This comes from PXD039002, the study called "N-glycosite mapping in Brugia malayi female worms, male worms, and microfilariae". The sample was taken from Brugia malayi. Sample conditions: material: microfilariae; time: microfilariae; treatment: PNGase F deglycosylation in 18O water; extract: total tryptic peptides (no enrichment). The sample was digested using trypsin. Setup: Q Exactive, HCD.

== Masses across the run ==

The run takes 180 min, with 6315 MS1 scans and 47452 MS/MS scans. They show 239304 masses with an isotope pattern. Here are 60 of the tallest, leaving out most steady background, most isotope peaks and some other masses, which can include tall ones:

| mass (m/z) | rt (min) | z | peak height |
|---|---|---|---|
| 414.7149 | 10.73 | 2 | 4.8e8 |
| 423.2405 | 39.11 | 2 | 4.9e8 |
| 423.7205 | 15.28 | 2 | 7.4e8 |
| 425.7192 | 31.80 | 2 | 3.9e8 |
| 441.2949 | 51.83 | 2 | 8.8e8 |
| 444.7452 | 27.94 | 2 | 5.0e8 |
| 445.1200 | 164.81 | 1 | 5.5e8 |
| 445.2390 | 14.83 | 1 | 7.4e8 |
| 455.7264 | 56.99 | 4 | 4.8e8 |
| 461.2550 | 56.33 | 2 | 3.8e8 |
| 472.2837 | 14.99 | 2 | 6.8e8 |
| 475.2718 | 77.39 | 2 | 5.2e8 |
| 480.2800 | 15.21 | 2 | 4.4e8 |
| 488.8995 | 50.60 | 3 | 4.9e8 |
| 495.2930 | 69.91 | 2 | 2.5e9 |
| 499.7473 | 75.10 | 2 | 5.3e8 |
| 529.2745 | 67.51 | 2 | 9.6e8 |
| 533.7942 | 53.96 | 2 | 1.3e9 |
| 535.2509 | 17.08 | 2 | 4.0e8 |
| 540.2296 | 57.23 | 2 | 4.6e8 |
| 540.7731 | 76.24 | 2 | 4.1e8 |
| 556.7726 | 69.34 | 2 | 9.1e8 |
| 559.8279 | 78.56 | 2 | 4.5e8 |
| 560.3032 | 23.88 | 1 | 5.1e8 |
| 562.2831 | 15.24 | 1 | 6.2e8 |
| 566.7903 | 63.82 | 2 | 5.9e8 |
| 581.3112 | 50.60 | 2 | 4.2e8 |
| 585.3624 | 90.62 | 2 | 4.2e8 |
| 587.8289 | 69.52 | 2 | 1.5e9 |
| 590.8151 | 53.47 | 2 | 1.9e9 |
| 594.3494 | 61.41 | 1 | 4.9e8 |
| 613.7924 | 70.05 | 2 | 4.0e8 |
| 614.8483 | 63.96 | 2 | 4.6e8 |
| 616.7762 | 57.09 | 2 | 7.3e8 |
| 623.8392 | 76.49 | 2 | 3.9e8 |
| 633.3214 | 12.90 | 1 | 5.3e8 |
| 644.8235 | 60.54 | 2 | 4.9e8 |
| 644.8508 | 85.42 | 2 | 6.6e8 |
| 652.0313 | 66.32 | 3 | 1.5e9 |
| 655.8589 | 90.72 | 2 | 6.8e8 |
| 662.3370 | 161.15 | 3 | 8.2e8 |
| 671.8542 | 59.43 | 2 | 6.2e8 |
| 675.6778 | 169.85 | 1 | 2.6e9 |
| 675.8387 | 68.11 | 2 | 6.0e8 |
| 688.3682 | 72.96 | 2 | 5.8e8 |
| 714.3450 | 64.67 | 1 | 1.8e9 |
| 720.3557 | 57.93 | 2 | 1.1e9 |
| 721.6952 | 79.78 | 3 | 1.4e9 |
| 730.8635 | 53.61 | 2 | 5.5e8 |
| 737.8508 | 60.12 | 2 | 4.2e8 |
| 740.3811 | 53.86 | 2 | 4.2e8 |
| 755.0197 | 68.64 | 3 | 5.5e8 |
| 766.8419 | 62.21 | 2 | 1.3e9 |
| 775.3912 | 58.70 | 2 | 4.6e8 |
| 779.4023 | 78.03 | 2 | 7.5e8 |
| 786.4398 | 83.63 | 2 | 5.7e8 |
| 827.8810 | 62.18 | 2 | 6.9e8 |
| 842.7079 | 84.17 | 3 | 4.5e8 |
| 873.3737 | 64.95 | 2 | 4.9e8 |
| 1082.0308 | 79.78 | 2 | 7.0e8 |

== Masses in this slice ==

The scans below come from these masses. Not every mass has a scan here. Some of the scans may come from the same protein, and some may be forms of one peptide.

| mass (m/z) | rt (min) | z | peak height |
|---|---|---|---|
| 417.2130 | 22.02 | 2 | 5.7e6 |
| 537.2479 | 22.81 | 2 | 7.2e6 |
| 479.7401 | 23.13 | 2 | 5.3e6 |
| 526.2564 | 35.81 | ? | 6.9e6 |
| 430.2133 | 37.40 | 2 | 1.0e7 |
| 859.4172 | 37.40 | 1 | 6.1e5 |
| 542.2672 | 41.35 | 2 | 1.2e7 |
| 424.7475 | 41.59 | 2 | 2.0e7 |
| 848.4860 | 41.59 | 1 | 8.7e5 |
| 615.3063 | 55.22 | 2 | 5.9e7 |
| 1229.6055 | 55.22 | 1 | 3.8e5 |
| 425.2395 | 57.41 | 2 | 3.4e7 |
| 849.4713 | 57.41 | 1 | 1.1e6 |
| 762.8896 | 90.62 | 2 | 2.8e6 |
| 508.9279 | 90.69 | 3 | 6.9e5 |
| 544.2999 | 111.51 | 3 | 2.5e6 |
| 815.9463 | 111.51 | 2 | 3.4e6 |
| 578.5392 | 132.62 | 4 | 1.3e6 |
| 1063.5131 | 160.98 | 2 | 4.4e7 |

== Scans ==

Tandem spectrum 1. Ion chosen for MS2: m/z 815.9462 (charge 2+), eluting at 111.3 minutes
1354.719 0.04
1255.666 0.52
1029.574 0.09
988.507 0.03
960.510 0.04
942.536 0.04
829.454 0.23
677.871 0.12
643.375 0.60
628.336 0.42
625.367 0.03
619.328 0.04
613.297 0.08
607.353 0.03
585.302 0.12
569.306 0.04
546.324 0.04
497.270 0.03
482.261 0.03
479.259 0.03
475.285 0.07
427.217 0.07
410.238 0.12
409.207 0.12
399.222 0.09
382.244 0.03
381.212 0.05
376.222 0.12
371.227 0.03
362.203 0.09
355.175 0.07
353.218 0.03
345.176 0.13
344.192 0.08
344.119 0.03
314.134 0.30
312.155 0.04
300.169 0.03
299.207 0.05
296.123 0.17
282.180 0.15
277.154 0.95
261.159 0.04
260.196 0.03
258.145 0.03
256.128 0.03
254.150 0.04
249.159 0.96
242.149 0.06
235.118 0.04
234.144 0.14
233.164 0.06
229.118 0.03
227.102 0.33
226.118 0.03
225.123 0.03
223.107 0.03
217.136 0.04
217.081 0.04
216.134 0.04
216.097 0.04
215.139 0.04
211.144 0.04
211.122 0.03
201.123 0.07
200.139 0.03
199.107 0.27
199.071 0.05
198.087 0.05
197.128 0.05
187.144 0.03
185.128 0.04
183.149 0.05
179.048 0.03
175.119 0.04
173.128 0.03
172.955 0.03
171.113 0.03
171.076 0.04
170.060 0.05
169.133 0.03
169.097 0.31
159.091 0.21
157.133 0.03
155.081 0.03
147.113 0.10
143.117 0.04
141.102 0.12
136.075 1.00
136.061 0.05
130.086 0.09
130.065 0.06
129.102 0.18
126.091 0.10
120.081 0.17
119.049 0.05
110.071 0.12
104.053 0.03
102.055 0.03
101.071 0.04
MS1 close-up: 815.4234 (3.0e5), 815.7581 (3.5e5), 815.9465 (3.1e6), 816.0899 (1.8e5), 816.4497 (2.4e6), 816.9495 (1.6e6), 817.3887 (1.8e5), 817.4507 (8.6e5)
Peptide: IYVPESLWPALQSK (prob. 0.99)
Peak identities:
101.07,Q immonium
102.06,E immonium
129.10,y1-H2O
130.09,y1-NH3
136.08,Y immonium
141.10,PA-CO internal
147.11,y1
157.13,AL-CO internal
159.09,W immonium
169.10,PA internal
169.13,VP-CO internal
173.13,SL-CO internal
185.13,AL internal
197.13,VP internal
198.09,QS-H2O internal
199.07,ES-H2O internal
199.11,PE-CO internal
201.12,SL internal
216.10,QS internal
216.13,y2-H2O
217.08,ES internal
227.10,PE internal
234.14,y2
242.15,LQ internal
249.16,a2
277.15,b2
282.18,PAL internal
296.12,PES-H2O internal
300.17,LW internal
314.13,PES internal
344.19,y3-H2O
345.18,y3-NH3
355.18,WPA internal
362.20,y3
376.22,b3
410.24,PALQ internal
427.22,PESL internal
475.29,y4
497.27,PALQS internal
546.32,y5
613.30,PESLW internal
619.33,y11-H2O^2+
625.37,y6-H2O
628.34,y11^2+
643.38,y6
677.87,y12^2+
829.45,y7
942.54,y8
960.51,a8
988.51,b8
1029.57,y9
1255.67,y11

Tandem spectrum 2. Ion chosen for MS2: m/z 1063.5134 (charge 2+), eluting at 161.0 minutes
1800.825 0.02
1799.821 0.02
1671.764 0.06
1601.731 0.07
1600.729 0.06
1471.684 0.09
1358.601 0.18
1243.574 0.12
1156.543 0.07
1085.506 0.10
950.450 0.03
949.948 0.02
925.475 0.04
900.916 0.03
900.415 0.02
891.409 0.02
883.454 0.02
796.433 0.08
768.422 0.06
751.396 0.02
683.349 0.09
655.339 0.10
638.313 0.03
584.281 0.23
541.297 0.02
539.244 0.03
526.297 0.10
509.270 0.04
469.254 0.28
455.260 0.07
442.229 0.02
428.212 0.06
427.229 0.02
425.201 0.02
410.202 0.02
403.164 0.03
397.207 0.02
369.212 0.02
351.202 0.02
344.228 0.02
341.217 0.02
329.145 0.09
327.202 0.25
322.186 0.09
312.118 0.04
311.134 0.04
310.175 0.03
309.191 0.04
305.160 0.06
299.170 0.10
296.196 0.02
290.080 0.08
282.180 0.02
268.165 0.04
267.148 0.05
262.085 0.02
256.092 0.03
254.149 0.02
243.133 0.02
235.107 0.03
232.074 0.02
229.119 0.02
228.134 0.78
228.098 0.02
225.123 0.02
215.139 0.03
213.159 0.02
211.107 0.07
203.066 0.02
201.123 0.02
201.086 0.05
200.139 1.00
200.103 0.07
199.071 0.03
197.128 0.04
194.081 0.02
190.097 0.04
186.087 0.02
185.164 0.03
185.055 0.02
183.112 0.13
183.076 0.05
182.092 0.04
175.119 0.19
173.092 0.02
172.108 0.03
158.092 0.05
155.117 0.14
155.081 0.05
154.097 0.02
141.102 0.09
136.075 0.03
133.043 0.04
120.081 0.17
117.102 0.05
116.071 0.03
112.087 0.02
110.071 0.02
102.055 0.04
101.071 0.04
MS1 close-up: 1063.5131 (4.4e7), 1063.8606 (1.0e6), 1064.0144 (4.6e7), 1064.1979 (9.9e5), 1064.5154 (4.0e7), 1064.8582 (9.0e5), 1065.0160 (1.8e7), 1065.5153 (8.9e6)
Peptide: NIVQAEIDSAC[+57.0215]ELVDFFR (prob. 0.99)
Peak identities:
101.07,Q immonium
102.06,E immonium
112.09,R-NH3 immonium
120.08,F immonium
133.04,C(cam) immonium
158.09,y1-NH3
172.11,QA-CO internal
173.09,AE-CO internal
175.12,y1
183.08,AE-H2O internal
185.06,DS-H2O internal
185.16,IV-CO internal
200.10,QA internal
200.14,a2
201.09,AE internal
201.12,ID-CO internal
203.07,DS internal
211.11,b2-NH3
213.16,IV internal
215.14,EI-CO internal
225.12,EI-H2O internal
228.13,b2
229.12,ID internal
232.07,AC[+57.0215] internal
243.13,EI internal
262.09,C[+57.0215]E-CO internal
290.08,C[+57.0215]E internal
299.17,VQA internal
305.16,y2-NH3
309.19,b3-H2O
310.18,b3-NH3
311.13,QAE-H2O internal
322.19,y2
327.20,b3
329.15,QAE internal
341.22,IVQ internal
403.16,C[+57.0215]EL internal
428.21,VQAE internal
442.23,QAEI internal
455.26,b4
469.25,y3
509.27,b5-NH3
526.30,b5
584.28,y4
638.31,b6-NH3
655.34,b6
683.35,y5
751.40,b7-NH3
768.42,b7
796.43,y6
883.45,b8
891.41,y15-H2O^2+
900.42,y15^2+
900.92,y15^2+ isotope
925.48,y7
949.95,y16^2+
950.45,y16^2+ isotope
1085.51,y8
1156.54,y9
1243.57,y10
1358.60,y11
1471.68,y12
1600.73,y13
1601.73,y13 isotope
1671.76,y14
1799.82,y15
1800.83,y15 isotope

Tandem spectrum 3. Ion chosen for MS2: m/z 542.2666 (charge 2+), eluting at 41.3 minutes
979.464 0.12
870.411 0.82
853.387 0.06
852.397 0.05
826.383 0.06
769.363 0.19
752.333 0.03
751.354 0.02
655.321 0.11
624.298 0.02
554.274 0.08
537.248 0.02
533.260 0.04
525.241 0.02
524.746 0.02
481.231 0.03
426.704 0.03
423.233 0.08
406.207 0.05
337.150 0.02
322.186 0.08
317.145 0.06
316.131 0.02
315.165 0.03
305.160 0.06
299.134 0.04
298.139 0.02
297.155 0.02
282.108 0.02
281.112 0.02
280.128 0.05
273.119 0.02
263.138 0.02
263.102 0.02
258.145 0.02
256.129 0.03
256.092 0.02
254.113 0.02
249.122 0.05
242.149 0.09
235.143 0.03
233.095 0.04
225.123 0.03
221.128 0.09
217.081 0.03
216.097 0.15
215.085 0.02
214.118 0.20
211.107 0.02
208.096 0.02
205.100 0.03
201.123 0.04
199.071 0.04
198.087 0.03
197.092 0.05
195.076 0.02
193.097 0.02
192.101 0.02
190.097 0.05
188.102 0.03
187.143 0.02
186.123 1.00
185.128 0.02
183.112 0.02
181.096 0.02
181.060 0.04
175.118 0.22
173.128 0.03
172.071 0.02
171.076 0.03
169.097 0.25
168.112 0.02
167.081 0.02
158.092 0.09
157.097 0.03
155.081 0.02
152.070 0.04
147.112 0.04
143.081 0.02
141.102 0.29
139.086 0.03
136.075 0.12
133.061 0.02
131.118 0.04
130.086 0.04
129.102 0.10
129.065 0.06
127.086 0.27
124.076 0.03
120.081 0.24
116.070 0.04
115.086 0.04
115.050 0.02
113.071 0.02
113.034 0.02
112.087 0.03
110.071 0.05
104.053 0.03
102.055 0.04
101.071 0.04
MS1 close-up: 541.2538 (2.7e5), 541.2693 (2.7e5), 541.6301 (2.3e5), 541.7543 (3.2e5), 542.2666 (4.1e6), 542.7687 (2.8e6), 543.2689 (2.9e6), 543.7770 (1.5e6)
Peptide: NVTNTMTFR (prob. 0.99)
Peak identities:
104.05,M immonium
112.09,R-NH3 immonium
120.08,F immonium
158.09,y1-NH3
173.13,VT-CO internal
175.12,y1
183.11,VT-H2O internal
186.12,a2
188.10,TN-CO internal
197.09,b2-NH3
198.09,TN-H2O internal
201.12,VT internal
205.10,TM-CO internal
214.12,b2
215.09,TM-H2O internal
216.10,TN internal
221.13,TF-CO internal
233.10,TM internal
249.12,TF internal
297.16,b3-H2O
298.14,b3-NH3
299.13,TNT-H2O internal
305.16,y2-NH3
315.17,b3
317.15,TNT internal
322.19,y2
406.21,y3-NH3
423.23,y3
426.70,y7-H2O^2+
533.26,p-H2O^2+
537.25,y4-NH3
554.27,y4
655.32,y5
751.35,y6-H2O
752.33,y6-NH3
769.36,y6
852.40,y7-H2O
853.39,y7-NH3
870.41,y7

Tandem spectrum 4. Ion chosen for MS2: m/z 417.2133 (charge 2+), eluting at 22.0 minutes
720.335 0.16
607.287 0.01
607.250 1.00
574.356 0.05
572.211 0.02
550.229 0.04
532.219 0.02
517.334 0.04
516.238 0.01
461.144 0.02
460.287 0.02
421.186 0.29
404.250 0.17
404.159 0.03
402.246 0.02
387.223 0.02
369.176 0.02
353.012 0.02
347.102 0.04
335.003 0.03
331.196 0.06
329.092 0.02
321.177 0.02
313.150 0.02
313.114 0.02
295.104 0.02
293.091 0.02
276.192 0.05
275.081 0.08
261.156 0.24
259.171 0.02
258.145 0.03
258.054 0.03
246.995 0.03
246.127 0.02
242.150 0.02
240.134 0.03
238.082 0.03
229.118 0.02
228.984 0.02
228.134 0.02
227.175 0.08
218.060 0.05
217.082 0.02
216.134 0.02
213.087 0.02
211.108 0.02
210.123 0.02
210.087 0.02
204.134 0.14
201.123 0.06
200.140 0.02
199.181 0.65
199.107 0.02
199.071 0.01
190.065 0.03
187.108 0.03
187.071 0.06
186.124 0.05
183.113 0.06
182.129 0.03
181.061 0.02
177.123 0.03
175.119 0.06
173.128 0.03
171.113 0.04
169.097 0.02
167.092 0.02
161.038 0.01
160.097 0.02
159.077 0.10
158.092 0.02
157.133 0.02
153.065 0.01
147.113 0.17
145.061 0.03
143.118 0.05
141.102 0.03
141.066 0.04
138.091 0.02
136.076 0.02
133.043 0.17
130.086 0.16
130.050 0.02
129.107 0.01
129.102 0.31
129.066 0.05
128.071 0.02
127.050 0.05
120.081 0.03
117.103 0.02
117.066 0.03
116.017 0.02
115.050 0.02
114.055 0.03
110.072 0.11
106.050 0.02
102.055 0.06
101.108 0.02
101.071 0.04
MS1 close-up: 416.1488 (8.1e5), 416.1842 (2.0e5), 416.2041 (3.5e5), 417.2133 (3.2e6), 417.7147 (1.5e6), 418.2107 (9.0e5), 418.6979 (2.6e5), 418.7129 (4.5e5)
Peptide: LIGEC[+57.0215]GGK (prob. 0.99)
Peak identities:
101.11,K immonium
102.06,E immonium
115.05,GG internal
129.10,y1-H2O
130.09,y1-NH3
133.04,C(cam) immonium
143.12,IG-CO internal
147.11,y1
159.08,GE-CO internal
171.11,IG internal
186.12,y2-H2O
187.07,GE internal
187.11,y2-NH3
190.07,C[+57.0215]G-CO internal
199.18,a2
204.13,y2
218.06,C[+57.0215]G internal
227.18,b2
261.16,y3
275.08,C[+57.0215]GG internal
329.09,GEC[+57.0215]-H2O internal
347.10,GEC[+57.0215] internal
404.16,y4-NH3
421.19,y4
532.22,y5-H2O
550.23,y5
607.25,y6
720.34,y7

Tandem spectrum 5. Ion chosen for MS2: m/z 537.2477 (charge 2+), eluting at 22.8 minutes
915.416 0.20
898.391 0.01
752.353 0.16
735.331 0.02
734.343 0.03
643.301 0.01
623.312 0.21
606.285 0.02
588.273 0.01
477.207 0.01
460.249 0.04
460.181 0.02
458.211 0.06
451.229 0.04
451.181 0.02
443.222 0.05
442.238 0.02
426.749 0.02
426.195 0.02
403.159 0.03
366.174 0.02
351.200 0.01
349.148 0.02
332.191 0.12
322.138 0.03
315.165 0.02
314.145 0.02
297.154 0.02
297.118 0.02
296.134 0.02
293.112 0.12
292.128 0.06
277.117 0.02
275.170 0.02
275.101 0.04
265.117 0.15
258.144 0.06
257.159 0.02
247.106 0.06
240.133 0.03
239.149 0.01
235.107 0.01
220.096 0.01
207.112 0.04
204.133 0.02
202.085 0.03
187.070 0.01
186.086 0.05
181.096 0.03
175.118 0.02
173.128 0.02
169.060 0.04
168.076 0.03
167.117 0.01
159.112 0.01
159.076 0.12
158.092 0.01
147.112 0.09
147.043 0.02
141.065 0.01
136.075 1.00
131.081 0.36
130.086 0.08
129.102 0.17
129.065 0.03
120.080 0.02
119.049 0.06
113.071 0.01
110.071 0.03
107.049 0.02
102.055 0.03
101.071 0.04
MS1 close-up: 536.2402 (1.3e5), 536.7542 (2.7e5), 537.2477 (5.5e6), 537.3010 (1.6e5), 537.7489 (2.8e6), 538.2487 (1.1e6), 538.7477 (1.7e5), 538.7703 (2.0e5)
Peptide: SAYEYQGQK (prob. 0.99)
Peak identities:
101.07,Q immonium
102.06,E immonium
129.10,y1-H2O
130.09,y1-NH3
131.08,a2
136.08,Y immonium
141.07,b2-H2O
147.11,y1
158.09,QG-CO internal
159.08,b2
186.09,QG internal
207.11,AY-CO internal
235.11,AY internal
257.16,y2-H2O
258.14,y2-NH3
265.12,YE-CO internal
275.10,YE-H2O internal
275.17,y2
292.13,YQ internal
293.11,YE internal
314.15,QGQ internal
315.17,y3-NH3
322.14,b3
332.19,y3
349.15,YQG internal
442.24,y4-H2O
443.22,y4-NH3
451.18,b4
458.21,y7^2+
460.25,y4
477.21,YQGQ internal
606.29,y5-NH3
623.31,y5
734.34,y6-H2O
735.33,y6-NH3
752.35,y6
898.39,y7-NH3
915.42,y7

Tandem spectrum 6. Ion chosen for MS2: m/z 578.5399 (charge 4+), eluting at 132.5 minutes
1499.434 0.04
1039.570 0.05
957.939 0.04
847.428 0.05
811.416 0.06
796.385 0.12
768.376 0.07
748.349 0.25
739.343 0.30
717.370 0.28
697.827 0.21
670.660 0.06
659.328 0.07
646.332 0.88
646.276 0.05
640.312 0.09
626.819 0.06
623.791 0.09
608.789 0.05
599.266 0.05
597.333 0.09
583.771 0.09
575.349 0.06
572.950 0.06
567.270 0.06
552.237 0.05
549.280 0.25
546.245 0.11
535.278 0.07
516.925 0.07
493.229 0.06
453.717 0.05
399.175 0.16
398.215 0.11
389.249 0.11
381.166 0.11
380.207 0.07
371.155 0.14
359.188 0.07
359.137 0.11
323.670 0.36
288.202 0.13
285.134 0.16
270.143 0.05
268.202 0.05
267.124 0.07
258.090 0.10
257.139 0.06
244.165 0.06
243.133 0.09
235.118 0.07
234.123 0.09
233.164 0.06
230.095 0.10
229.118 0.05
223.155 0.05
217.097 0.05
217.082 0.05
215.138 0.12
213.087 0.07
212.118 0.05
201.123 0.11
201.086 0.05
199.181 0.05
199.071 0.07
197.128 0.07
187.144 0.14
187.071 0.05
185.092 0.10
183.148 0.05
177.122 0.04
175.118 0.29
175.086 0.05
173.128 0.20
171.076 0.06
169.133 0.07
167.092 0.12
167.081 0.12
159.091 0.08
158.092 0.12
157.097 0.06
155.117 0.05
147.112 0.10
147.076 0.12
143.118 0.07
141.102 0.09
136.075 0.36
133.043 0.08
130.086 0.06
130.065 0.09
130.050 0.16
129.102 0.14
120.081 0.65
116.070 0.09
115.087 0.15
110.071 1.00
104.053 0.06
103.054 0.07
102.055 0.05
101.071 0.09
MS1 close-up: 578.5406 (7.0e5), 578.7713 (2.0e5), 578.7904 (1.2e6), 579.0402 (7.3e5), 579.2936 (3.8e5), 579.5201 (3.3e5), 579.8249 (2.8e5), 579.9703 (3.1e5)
Peptide: NFHFIHPSADLDTVAPC[+57.0215]TIR (prob. 0.99)
Peak identities:
110.07,H immonium
120.08,F immonium
133.04,C(cam) immonium
157.10,PS-CO internal
158.09,y1-NH3
167.08,PS-H2O internal
173.13,TV-CO internal
175.12,y1
185.09,PS internal
187.07,AD internal
187.14,TI-CO internal
197.13,TI-H2O internal
199.07,DT-H2O internal
201.12,TV internal
215.14,TI internal
217.08,DT internal
229.12,DL internal
230.10,PC[+57.0215]-CO internal
234.12,a2
235.12,HP internal
257.14,FH-CO internal
258.09,PC[+57.0215] internal
285.13,FH internal
288.20,y2
323.67,y5^2+
359.14,PC[+57.0215]T internal
359.19,y6^2+
371.16,PSAD internal
381.17,b3-H2O
389.25,y3
398.22,HFI internal
399.18,b3
535.28,HFIH internal
546.25,b4
549.28,y4
583.77,b10^2+
599.27,PSADLD internal
640.31,b11^2+
646.33,y5
659.33,b5
697.83,b12^2+
717.37,y6
739.34,b13-H2O^2+
748.35,b13^2+
796.39,b6

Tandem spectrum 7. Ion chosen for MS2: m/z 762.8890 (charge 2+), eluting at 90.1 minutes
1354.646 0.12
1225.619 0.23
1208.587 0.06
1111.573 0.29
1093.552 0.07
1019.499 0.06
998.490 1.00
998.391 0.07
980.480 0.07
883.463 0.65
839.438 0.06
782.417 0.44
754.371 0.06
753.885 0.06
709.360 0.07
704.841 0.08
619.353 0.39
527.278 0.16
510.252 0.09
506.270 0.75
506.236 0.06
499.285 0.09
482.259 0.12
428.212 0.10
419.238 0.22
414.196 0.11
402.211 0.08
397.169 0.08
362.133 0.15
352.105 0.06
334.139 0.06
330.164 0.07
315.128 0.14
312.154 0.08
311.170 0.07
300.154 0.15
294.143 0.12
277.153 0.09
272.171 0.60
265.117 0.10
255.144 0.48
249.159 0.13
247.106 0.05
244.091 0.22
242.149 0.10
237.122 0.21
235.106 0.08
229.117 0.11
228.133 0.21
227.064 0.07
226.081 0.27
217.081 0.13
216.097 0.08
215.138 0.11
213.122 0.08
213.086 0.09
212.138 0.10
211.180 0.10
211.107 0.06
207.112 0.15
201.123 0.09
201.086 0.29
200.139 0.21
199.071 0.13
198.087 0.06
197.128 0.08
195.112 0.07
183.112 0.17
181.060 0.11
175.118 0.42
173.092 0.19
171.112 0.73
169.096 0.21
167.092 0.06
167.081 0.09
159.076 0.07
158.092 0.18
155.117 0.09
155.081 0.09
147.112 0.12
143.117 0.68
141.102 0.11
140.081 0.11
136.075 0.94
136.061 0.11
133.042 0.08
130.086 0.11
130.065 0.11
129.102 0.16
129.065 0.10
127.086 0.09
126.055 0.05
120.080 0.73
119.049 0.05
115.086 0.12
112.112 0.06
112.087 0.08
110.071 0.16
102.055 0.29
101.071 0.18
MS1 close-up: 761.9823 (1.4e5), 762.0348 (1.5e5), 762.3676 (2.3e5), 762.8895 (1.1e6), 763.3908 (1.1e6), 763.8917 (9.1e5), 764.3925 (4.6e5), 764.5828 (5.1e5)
Peptide: VAENLDTYISFPR (prob. 0.99)
Peak identities:
102.06,E immonium
112.09,R-NH3 immonium
120.08,F immonium
136.08,Y immonium
143.12,a2
158.09,y1-NH3
171.11,b2
173.09,AE-CO internal
175.12,y1
183.11,IS-H2O internal
199.07,DT-H2O internal
200.14,NL-CO internal
201.09,AE internal
201.12,IS internal
207.11,SF-CO internal
216.10,EN-CO internal
217.08,DT internal
226.08,EN-H2O internal
228.13,NL internal
229.12,LD internal
235.11,SF internal
237.12,TY-CO internal
244.09,EN internal
247.11,TY-H2O internal
249.16,YI-CO internal
255.14,y2-NH3
265.12,TY internal
272.17,y2
277.15,YI internal
300.15,b3
312.15,LDT-H2O internal
315.13,AEN internal
330.16,LDT internal
397.17,b4-NH3
402.21,y3-NH3
414.20,b4
419.24,y3
428.21,AENL internal
499.29,a5
506.27,y4
510.25,b5-NH3
527.28,b5
619.35,y5
704.84,y12-NH3^2+
753.89,p-H2O^2+
754.37,p-NH3^2+
782.42,y6
883.46,y7
980.48,y8-H2O
998.49,y8
1019.50,b9
1111.57,y9
1208.59,y10-NH3
1225.62,y10
1354.65,y11

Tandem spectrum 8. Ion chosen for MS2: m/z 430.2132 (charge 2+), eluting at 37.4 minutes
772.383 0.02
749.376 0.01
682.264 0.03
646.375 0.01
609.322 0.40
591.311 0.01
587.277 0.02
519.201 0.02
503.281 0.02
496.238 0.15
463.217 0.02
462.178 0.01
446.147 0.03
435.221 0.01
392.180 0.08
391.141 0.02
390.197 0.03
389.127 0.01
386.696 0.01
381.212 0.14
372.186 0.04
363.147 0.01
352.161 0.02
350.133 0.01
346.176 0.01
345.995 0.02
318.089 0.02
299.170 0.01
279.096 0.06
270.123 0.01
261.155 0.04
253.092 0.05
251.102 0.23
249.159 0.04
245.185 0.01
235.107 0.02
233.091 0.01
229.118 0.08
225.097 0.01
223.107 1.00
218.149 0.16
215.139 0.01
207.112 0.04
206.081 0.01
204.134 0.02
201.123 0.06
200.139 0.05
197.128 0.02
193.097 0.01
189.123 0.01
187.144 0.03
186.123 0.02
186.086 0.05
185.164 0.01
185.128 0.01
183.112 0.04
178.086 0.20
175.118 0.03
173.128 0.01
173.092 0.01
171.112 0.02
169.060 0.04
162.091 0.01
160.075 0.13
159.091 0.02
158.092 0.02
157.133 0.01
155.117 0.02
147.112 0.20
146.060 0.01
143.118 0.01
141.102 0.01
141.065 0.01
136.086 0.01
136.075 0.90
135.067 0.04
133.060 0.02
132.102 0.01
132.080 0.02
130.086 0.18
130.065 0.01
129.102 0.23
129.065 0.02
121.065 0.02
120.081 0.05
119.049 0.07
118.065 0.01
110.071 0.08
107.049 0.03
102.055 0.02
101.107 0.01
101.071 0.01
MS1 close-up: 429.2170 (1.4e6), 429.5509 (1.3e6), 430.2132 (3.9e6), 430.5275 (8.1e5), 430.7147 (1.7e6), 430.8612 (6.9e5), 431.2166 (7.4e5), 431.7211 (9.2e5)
Peptide: SYIDYAK (prob. 0.99)
Peak identities:
101.11,K immonium
129.10,y1-H2O
130.09,y1-NH3
136.08,Y immonium
147.11,y1
200.14,y2-H2O
201.12,y2-NH3
207.11,YA-CO internal
218.15,y2
223.11,a2
229.12,ID internal
233.09,b2-H2O
235.11,YA internal
251.10,b2
279.10,DY internal
346.18,b3-H2O
350.13,DYA internal
381.21,y3
386.70,y6^2+
392.18,YID internal
463.22,IDYA internal
496.24,y4
591.31,y5-H2O
609.32,y5
772.38,y6

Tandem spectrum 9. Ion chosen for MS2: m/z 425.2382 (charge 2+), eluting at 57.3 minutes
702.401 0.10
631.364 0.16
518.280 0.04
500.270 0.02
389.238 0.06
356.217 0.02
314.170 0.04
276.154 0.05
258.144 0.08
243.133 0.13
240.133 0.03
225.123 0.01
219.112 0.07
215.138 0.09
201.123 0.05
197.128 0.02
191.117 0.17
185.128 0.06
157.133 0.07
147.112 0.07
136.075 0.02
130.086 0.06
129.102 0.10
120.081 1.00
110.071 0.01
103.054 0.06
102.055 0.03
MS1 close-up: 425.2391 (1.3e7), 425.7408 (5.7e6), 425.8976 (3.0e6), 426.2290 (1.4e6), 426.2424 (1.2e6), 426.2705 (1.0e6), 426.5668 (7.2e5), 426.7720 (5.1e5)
Peptide: FALELEK (prob. 0.99)
Peak identities:
102.06,E immonium
120.08,F immonium
129.10,y1-H2O
130.09,y1-NH3
147.11,y1
157.13,AL-CO internal
185.13,AL internal
191.12,a2
215.14,LE-CO internal
219.11,b2
225.12,LE-H2O internal
243.13,LE internal
258.14,y2-H2O
276.15,y2
314.17,ALE internal
356.22,LEL internal
389.24,y3
500.27,y4-H2O
518.28,y4
631.36,y5
702.40,y6

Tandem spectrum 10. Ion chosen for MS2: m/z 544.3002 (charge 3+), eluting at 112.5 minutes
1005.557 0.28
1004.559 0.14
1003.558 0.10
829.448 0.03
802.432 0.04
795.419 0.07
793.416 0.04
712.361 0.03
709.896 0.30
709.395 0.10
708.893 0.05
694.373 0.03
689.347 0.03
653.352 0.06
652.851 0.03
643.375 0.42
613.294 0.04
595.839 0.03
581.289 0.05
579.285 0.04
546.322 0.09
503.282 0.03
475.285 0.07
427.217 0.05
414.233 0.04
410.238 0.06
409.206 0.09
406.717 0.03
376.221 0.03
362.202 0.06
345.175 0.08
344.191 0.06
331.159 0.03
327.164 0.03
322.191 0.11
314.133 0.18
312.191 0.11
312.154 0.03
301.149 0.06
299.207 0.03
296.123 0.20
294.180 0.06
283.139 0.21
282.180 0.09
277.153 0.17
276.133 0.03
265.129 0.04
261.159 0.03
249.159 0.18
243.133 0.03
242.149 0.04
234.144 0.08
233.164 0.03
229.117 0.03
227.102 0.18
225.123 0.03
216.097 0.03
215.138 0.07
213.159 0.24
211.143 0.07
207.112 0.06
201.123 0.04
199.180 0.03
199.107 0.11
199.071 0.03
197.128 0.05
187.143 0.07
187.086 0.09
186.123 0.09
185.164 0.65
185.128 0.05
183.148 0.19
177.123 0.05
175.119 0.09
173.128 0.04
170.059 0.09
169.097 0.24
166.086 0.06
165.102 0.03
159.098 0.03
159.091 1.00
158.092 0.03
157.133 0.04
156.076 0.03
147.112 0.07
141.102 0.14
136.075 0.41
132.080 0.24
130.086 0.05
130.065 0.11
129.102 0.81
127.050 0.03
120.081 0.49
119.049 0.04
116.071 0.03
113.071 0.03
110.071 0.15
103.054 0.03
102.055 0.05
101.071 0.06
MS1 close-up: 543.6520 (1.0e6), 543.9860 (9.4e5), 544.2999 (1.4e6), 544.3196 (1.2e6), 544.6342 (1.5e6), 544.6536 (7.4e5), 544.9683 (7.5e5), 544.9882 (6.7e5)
The same neutral mass as scan 1, in a different charge state. Shared peaks include scan 1's b3, y1, y2, y3, y4, y5, y6 and y7.
Peptide: IYVPESLWPALQSK (prob. 0.99)
Peak identities:
101.07,Q immonium
102.06,E immonium
129.10,y1-H2O
130.09,y1-NH3
136.08,Y immonium
147.11,y1
159.09,W immonium
234.14,y2
249.16,a2
277.15,b2
282.18,PAL internal
296.12,PES-H2O internal
314.13,PES internal
322.19,y6^2+
344.19,y3-H2O
345.18,y3-NH3
362.20,y3
376.22,b3
406.72,y7-NH3^2+
410.24,PALQ internal
427.22,PESL internal
475.29,y4
546.32,y5
613.29,PESLW internal
643.38,y6
689.35,b6
802.43,b7
829.45,y7

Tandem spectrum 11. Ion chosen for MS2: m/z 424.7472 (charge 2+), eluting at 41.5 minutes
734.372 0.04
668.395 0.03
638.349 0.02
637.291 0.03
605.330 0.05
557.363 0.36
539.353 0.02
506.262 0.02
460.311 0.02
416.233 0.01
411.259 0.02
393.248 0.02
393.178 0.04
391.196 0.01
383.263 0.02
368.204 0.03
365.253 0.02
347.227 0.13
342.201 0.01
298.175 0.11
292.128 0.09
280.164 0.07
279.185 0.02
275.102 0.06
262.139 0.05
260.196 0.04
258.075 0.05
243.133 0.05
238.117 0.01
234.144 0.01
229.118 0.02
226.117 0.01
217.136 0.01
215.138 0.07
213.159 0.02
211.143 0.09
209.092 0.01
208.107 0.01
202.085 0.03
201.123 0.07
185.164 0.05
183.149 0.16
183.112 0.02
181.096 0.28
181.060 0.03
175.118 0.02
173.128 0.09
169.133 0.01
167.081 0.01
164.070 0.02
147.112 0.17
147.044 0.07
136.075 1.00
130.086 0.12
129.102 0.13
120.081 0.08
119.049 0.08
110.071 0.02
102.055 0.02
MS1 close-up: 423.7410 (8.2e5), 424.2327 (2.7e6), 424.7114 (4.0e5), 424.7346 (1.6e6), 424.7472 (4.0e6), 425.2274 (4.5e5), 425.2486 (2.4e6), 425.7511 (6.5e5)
Peptide: YQPISLK (prob. 0.99)
Peak identities:
129.10,y1-H2O
130.09,y1-NH3
136.08,Y immonium
147.11,y1
173.13,IS-CO internal
183.11,IS-H2O internal
183.15,PI-CO internal
201.12,IS internal
211.14,PI internal
226.12,QP internal
260.20,y2
275.10,b2-NH3
279.19,y5^2+
280.16,PIS-H2O internal
292.13,b2
298.18,PIS internal
347.23,y3
411.26,PISL internal
416.23,p-NH3^2+
460.31,y4
539.35,y5-H2O
557.36,y5
668.40,y6-NH3

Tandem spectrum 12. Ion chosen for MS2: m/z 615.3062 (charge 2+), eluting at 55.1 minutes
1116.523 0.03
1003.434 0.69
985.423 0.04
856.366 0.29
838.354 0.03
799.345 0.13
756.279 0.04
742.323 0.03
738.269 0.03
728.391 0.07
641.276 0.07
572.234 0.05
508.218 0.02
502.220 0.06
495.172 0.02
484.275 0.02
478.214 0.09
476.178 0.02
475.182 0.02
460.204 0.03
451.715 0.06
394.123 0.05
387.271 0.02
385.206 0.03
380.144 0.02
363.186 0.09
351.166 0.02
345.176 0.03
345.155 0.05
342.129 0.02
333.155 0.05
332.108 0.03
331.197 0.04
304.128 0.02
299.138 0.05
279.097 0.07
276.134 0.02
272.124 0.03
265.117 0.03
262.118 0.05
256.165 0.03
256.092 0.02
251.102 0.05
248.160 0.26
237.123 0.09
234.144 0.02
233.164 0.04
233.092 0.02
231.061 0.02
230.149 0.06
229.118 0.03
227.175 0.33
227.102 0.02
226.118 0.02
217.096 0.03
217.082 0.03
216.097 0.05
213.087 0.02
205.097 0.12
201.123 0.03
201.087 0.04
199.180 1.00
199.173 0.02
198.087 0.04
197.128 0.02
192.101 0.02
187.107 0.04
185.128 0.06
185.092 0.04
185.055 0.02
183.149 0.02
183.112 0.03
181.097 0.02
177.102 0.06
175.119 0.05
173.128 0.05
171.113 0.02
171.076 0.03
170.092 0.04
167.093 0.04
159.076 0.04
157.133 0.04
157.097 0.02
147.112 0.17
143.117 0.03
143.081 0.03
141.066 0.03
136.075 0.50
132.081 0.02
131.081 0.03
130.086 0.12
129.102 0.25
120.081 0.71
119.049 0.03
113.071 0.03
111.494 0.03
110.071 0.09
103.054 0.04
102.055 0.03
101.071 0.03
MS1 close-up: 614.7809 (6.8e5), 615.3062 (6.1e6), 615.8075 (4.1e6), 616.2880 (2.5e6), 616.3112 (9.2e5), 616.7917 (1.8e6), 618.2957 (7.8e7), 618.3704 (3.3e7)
Peptide: IIFGGTYDDTK (prob. 0.99)
Peak identities:
120.08,F immonium
129.10,y1-H2O
130.09,y1-NH3
131.08,GT-CO internal
136.08,Y immonium
141.07,GT-H2O internal
147.11,y1
159.08,GT internal
177.10,FG-CO internal
198.09,GGT-H2O internal
199.18,a2
205.10,FG internal
216.10,GGT internal
217.08,DT internal
227.18,b2
230.15,y2-H2O
231.06,DD internal
237.12,TY-CO internal
248.16,y2
251.10,YD-CO internal
262.12,FGG internal
265.12,TY internal
279.10,YD internal
332.11,DDT internal
345.18,y3-H2O
363.19,y3
380.14,TYD internal
394.12,YDD internal
460.20,y4-H2O
478.21,y4
495.17,TYDD internal
502.22,y9^2+
641.28,y5
742.32,y6
799.35,y7
838.35,y8-H2O
856.37,y8
985.42,y9-H2O
1003.43,y9
1116.52,y10

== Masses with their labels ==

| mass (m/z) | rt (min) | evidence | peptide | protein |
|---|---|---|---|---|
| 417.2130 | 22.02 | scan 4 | LIGEC[+57.0215]GGK | Bma-alh-6 |
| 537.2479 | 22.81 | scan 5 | SAYEYQGQK | Bma-alh-6 |
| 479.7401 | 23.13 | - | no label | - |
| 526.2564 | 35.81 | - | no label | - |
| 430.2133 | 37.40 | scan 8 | SYIDYAK | Bma-alh-6 |
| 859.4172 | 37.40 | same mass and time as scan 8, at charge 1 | SYIDYAK | Bma-alh-6 |
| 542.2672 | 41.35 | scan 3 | NVTNTMTFR | Bma-alh-6 |
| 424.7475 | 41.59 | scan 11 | YQPISLK | Bma-alh-6 |
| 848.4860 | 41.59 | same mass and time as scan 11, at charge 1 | YQPISLK | Bma-alh-6 |
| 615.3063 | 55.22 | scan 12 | IIFGGTYDDTK | Bma-alh-6 |
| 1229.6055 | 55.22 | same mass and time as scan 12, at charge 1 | IIFGGTYDDTK | Bma-alh-6 |
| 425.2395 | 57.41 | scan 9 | FALELEK | Bma-alh-6 |
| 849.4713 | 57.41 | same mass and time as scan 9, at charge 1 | FALELEK | Bma-alh-6 |
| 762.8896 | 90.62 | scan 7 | VAENLDTYISFPR | Bma-alh-6 |
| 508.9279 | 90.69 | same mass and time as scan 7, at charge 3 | VAENLDTYISFPR | Bma-alh-6 |
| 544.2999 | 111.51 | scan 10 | IYVPESLWPALQSK | Bma-alh-6 |
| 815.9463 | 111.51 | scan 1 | IYVPESLWPALQSK | Bma-alh-6 |
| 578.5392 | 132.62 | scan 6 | NFHFIHPSADLDTVAPC[+57.0215]TIR | Bma-alh-6 |
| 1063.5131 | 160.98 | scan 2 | NIVQAEIDSAC[+57.0215]ELVDFFR | Bma-alh-6 |

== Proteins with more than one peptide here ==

- Scans 1, 2, 3, 4, 5, 6, 7, 8, 9, 10, 11 and 12: 11 peptides of Multifunctional fusion protein (Bma-alh-6, A0A0J9Y7J2). These scans cover residues 161-178, 183-205, 305-354, 361-374, 408-414 and 422-432 of its 570 residues.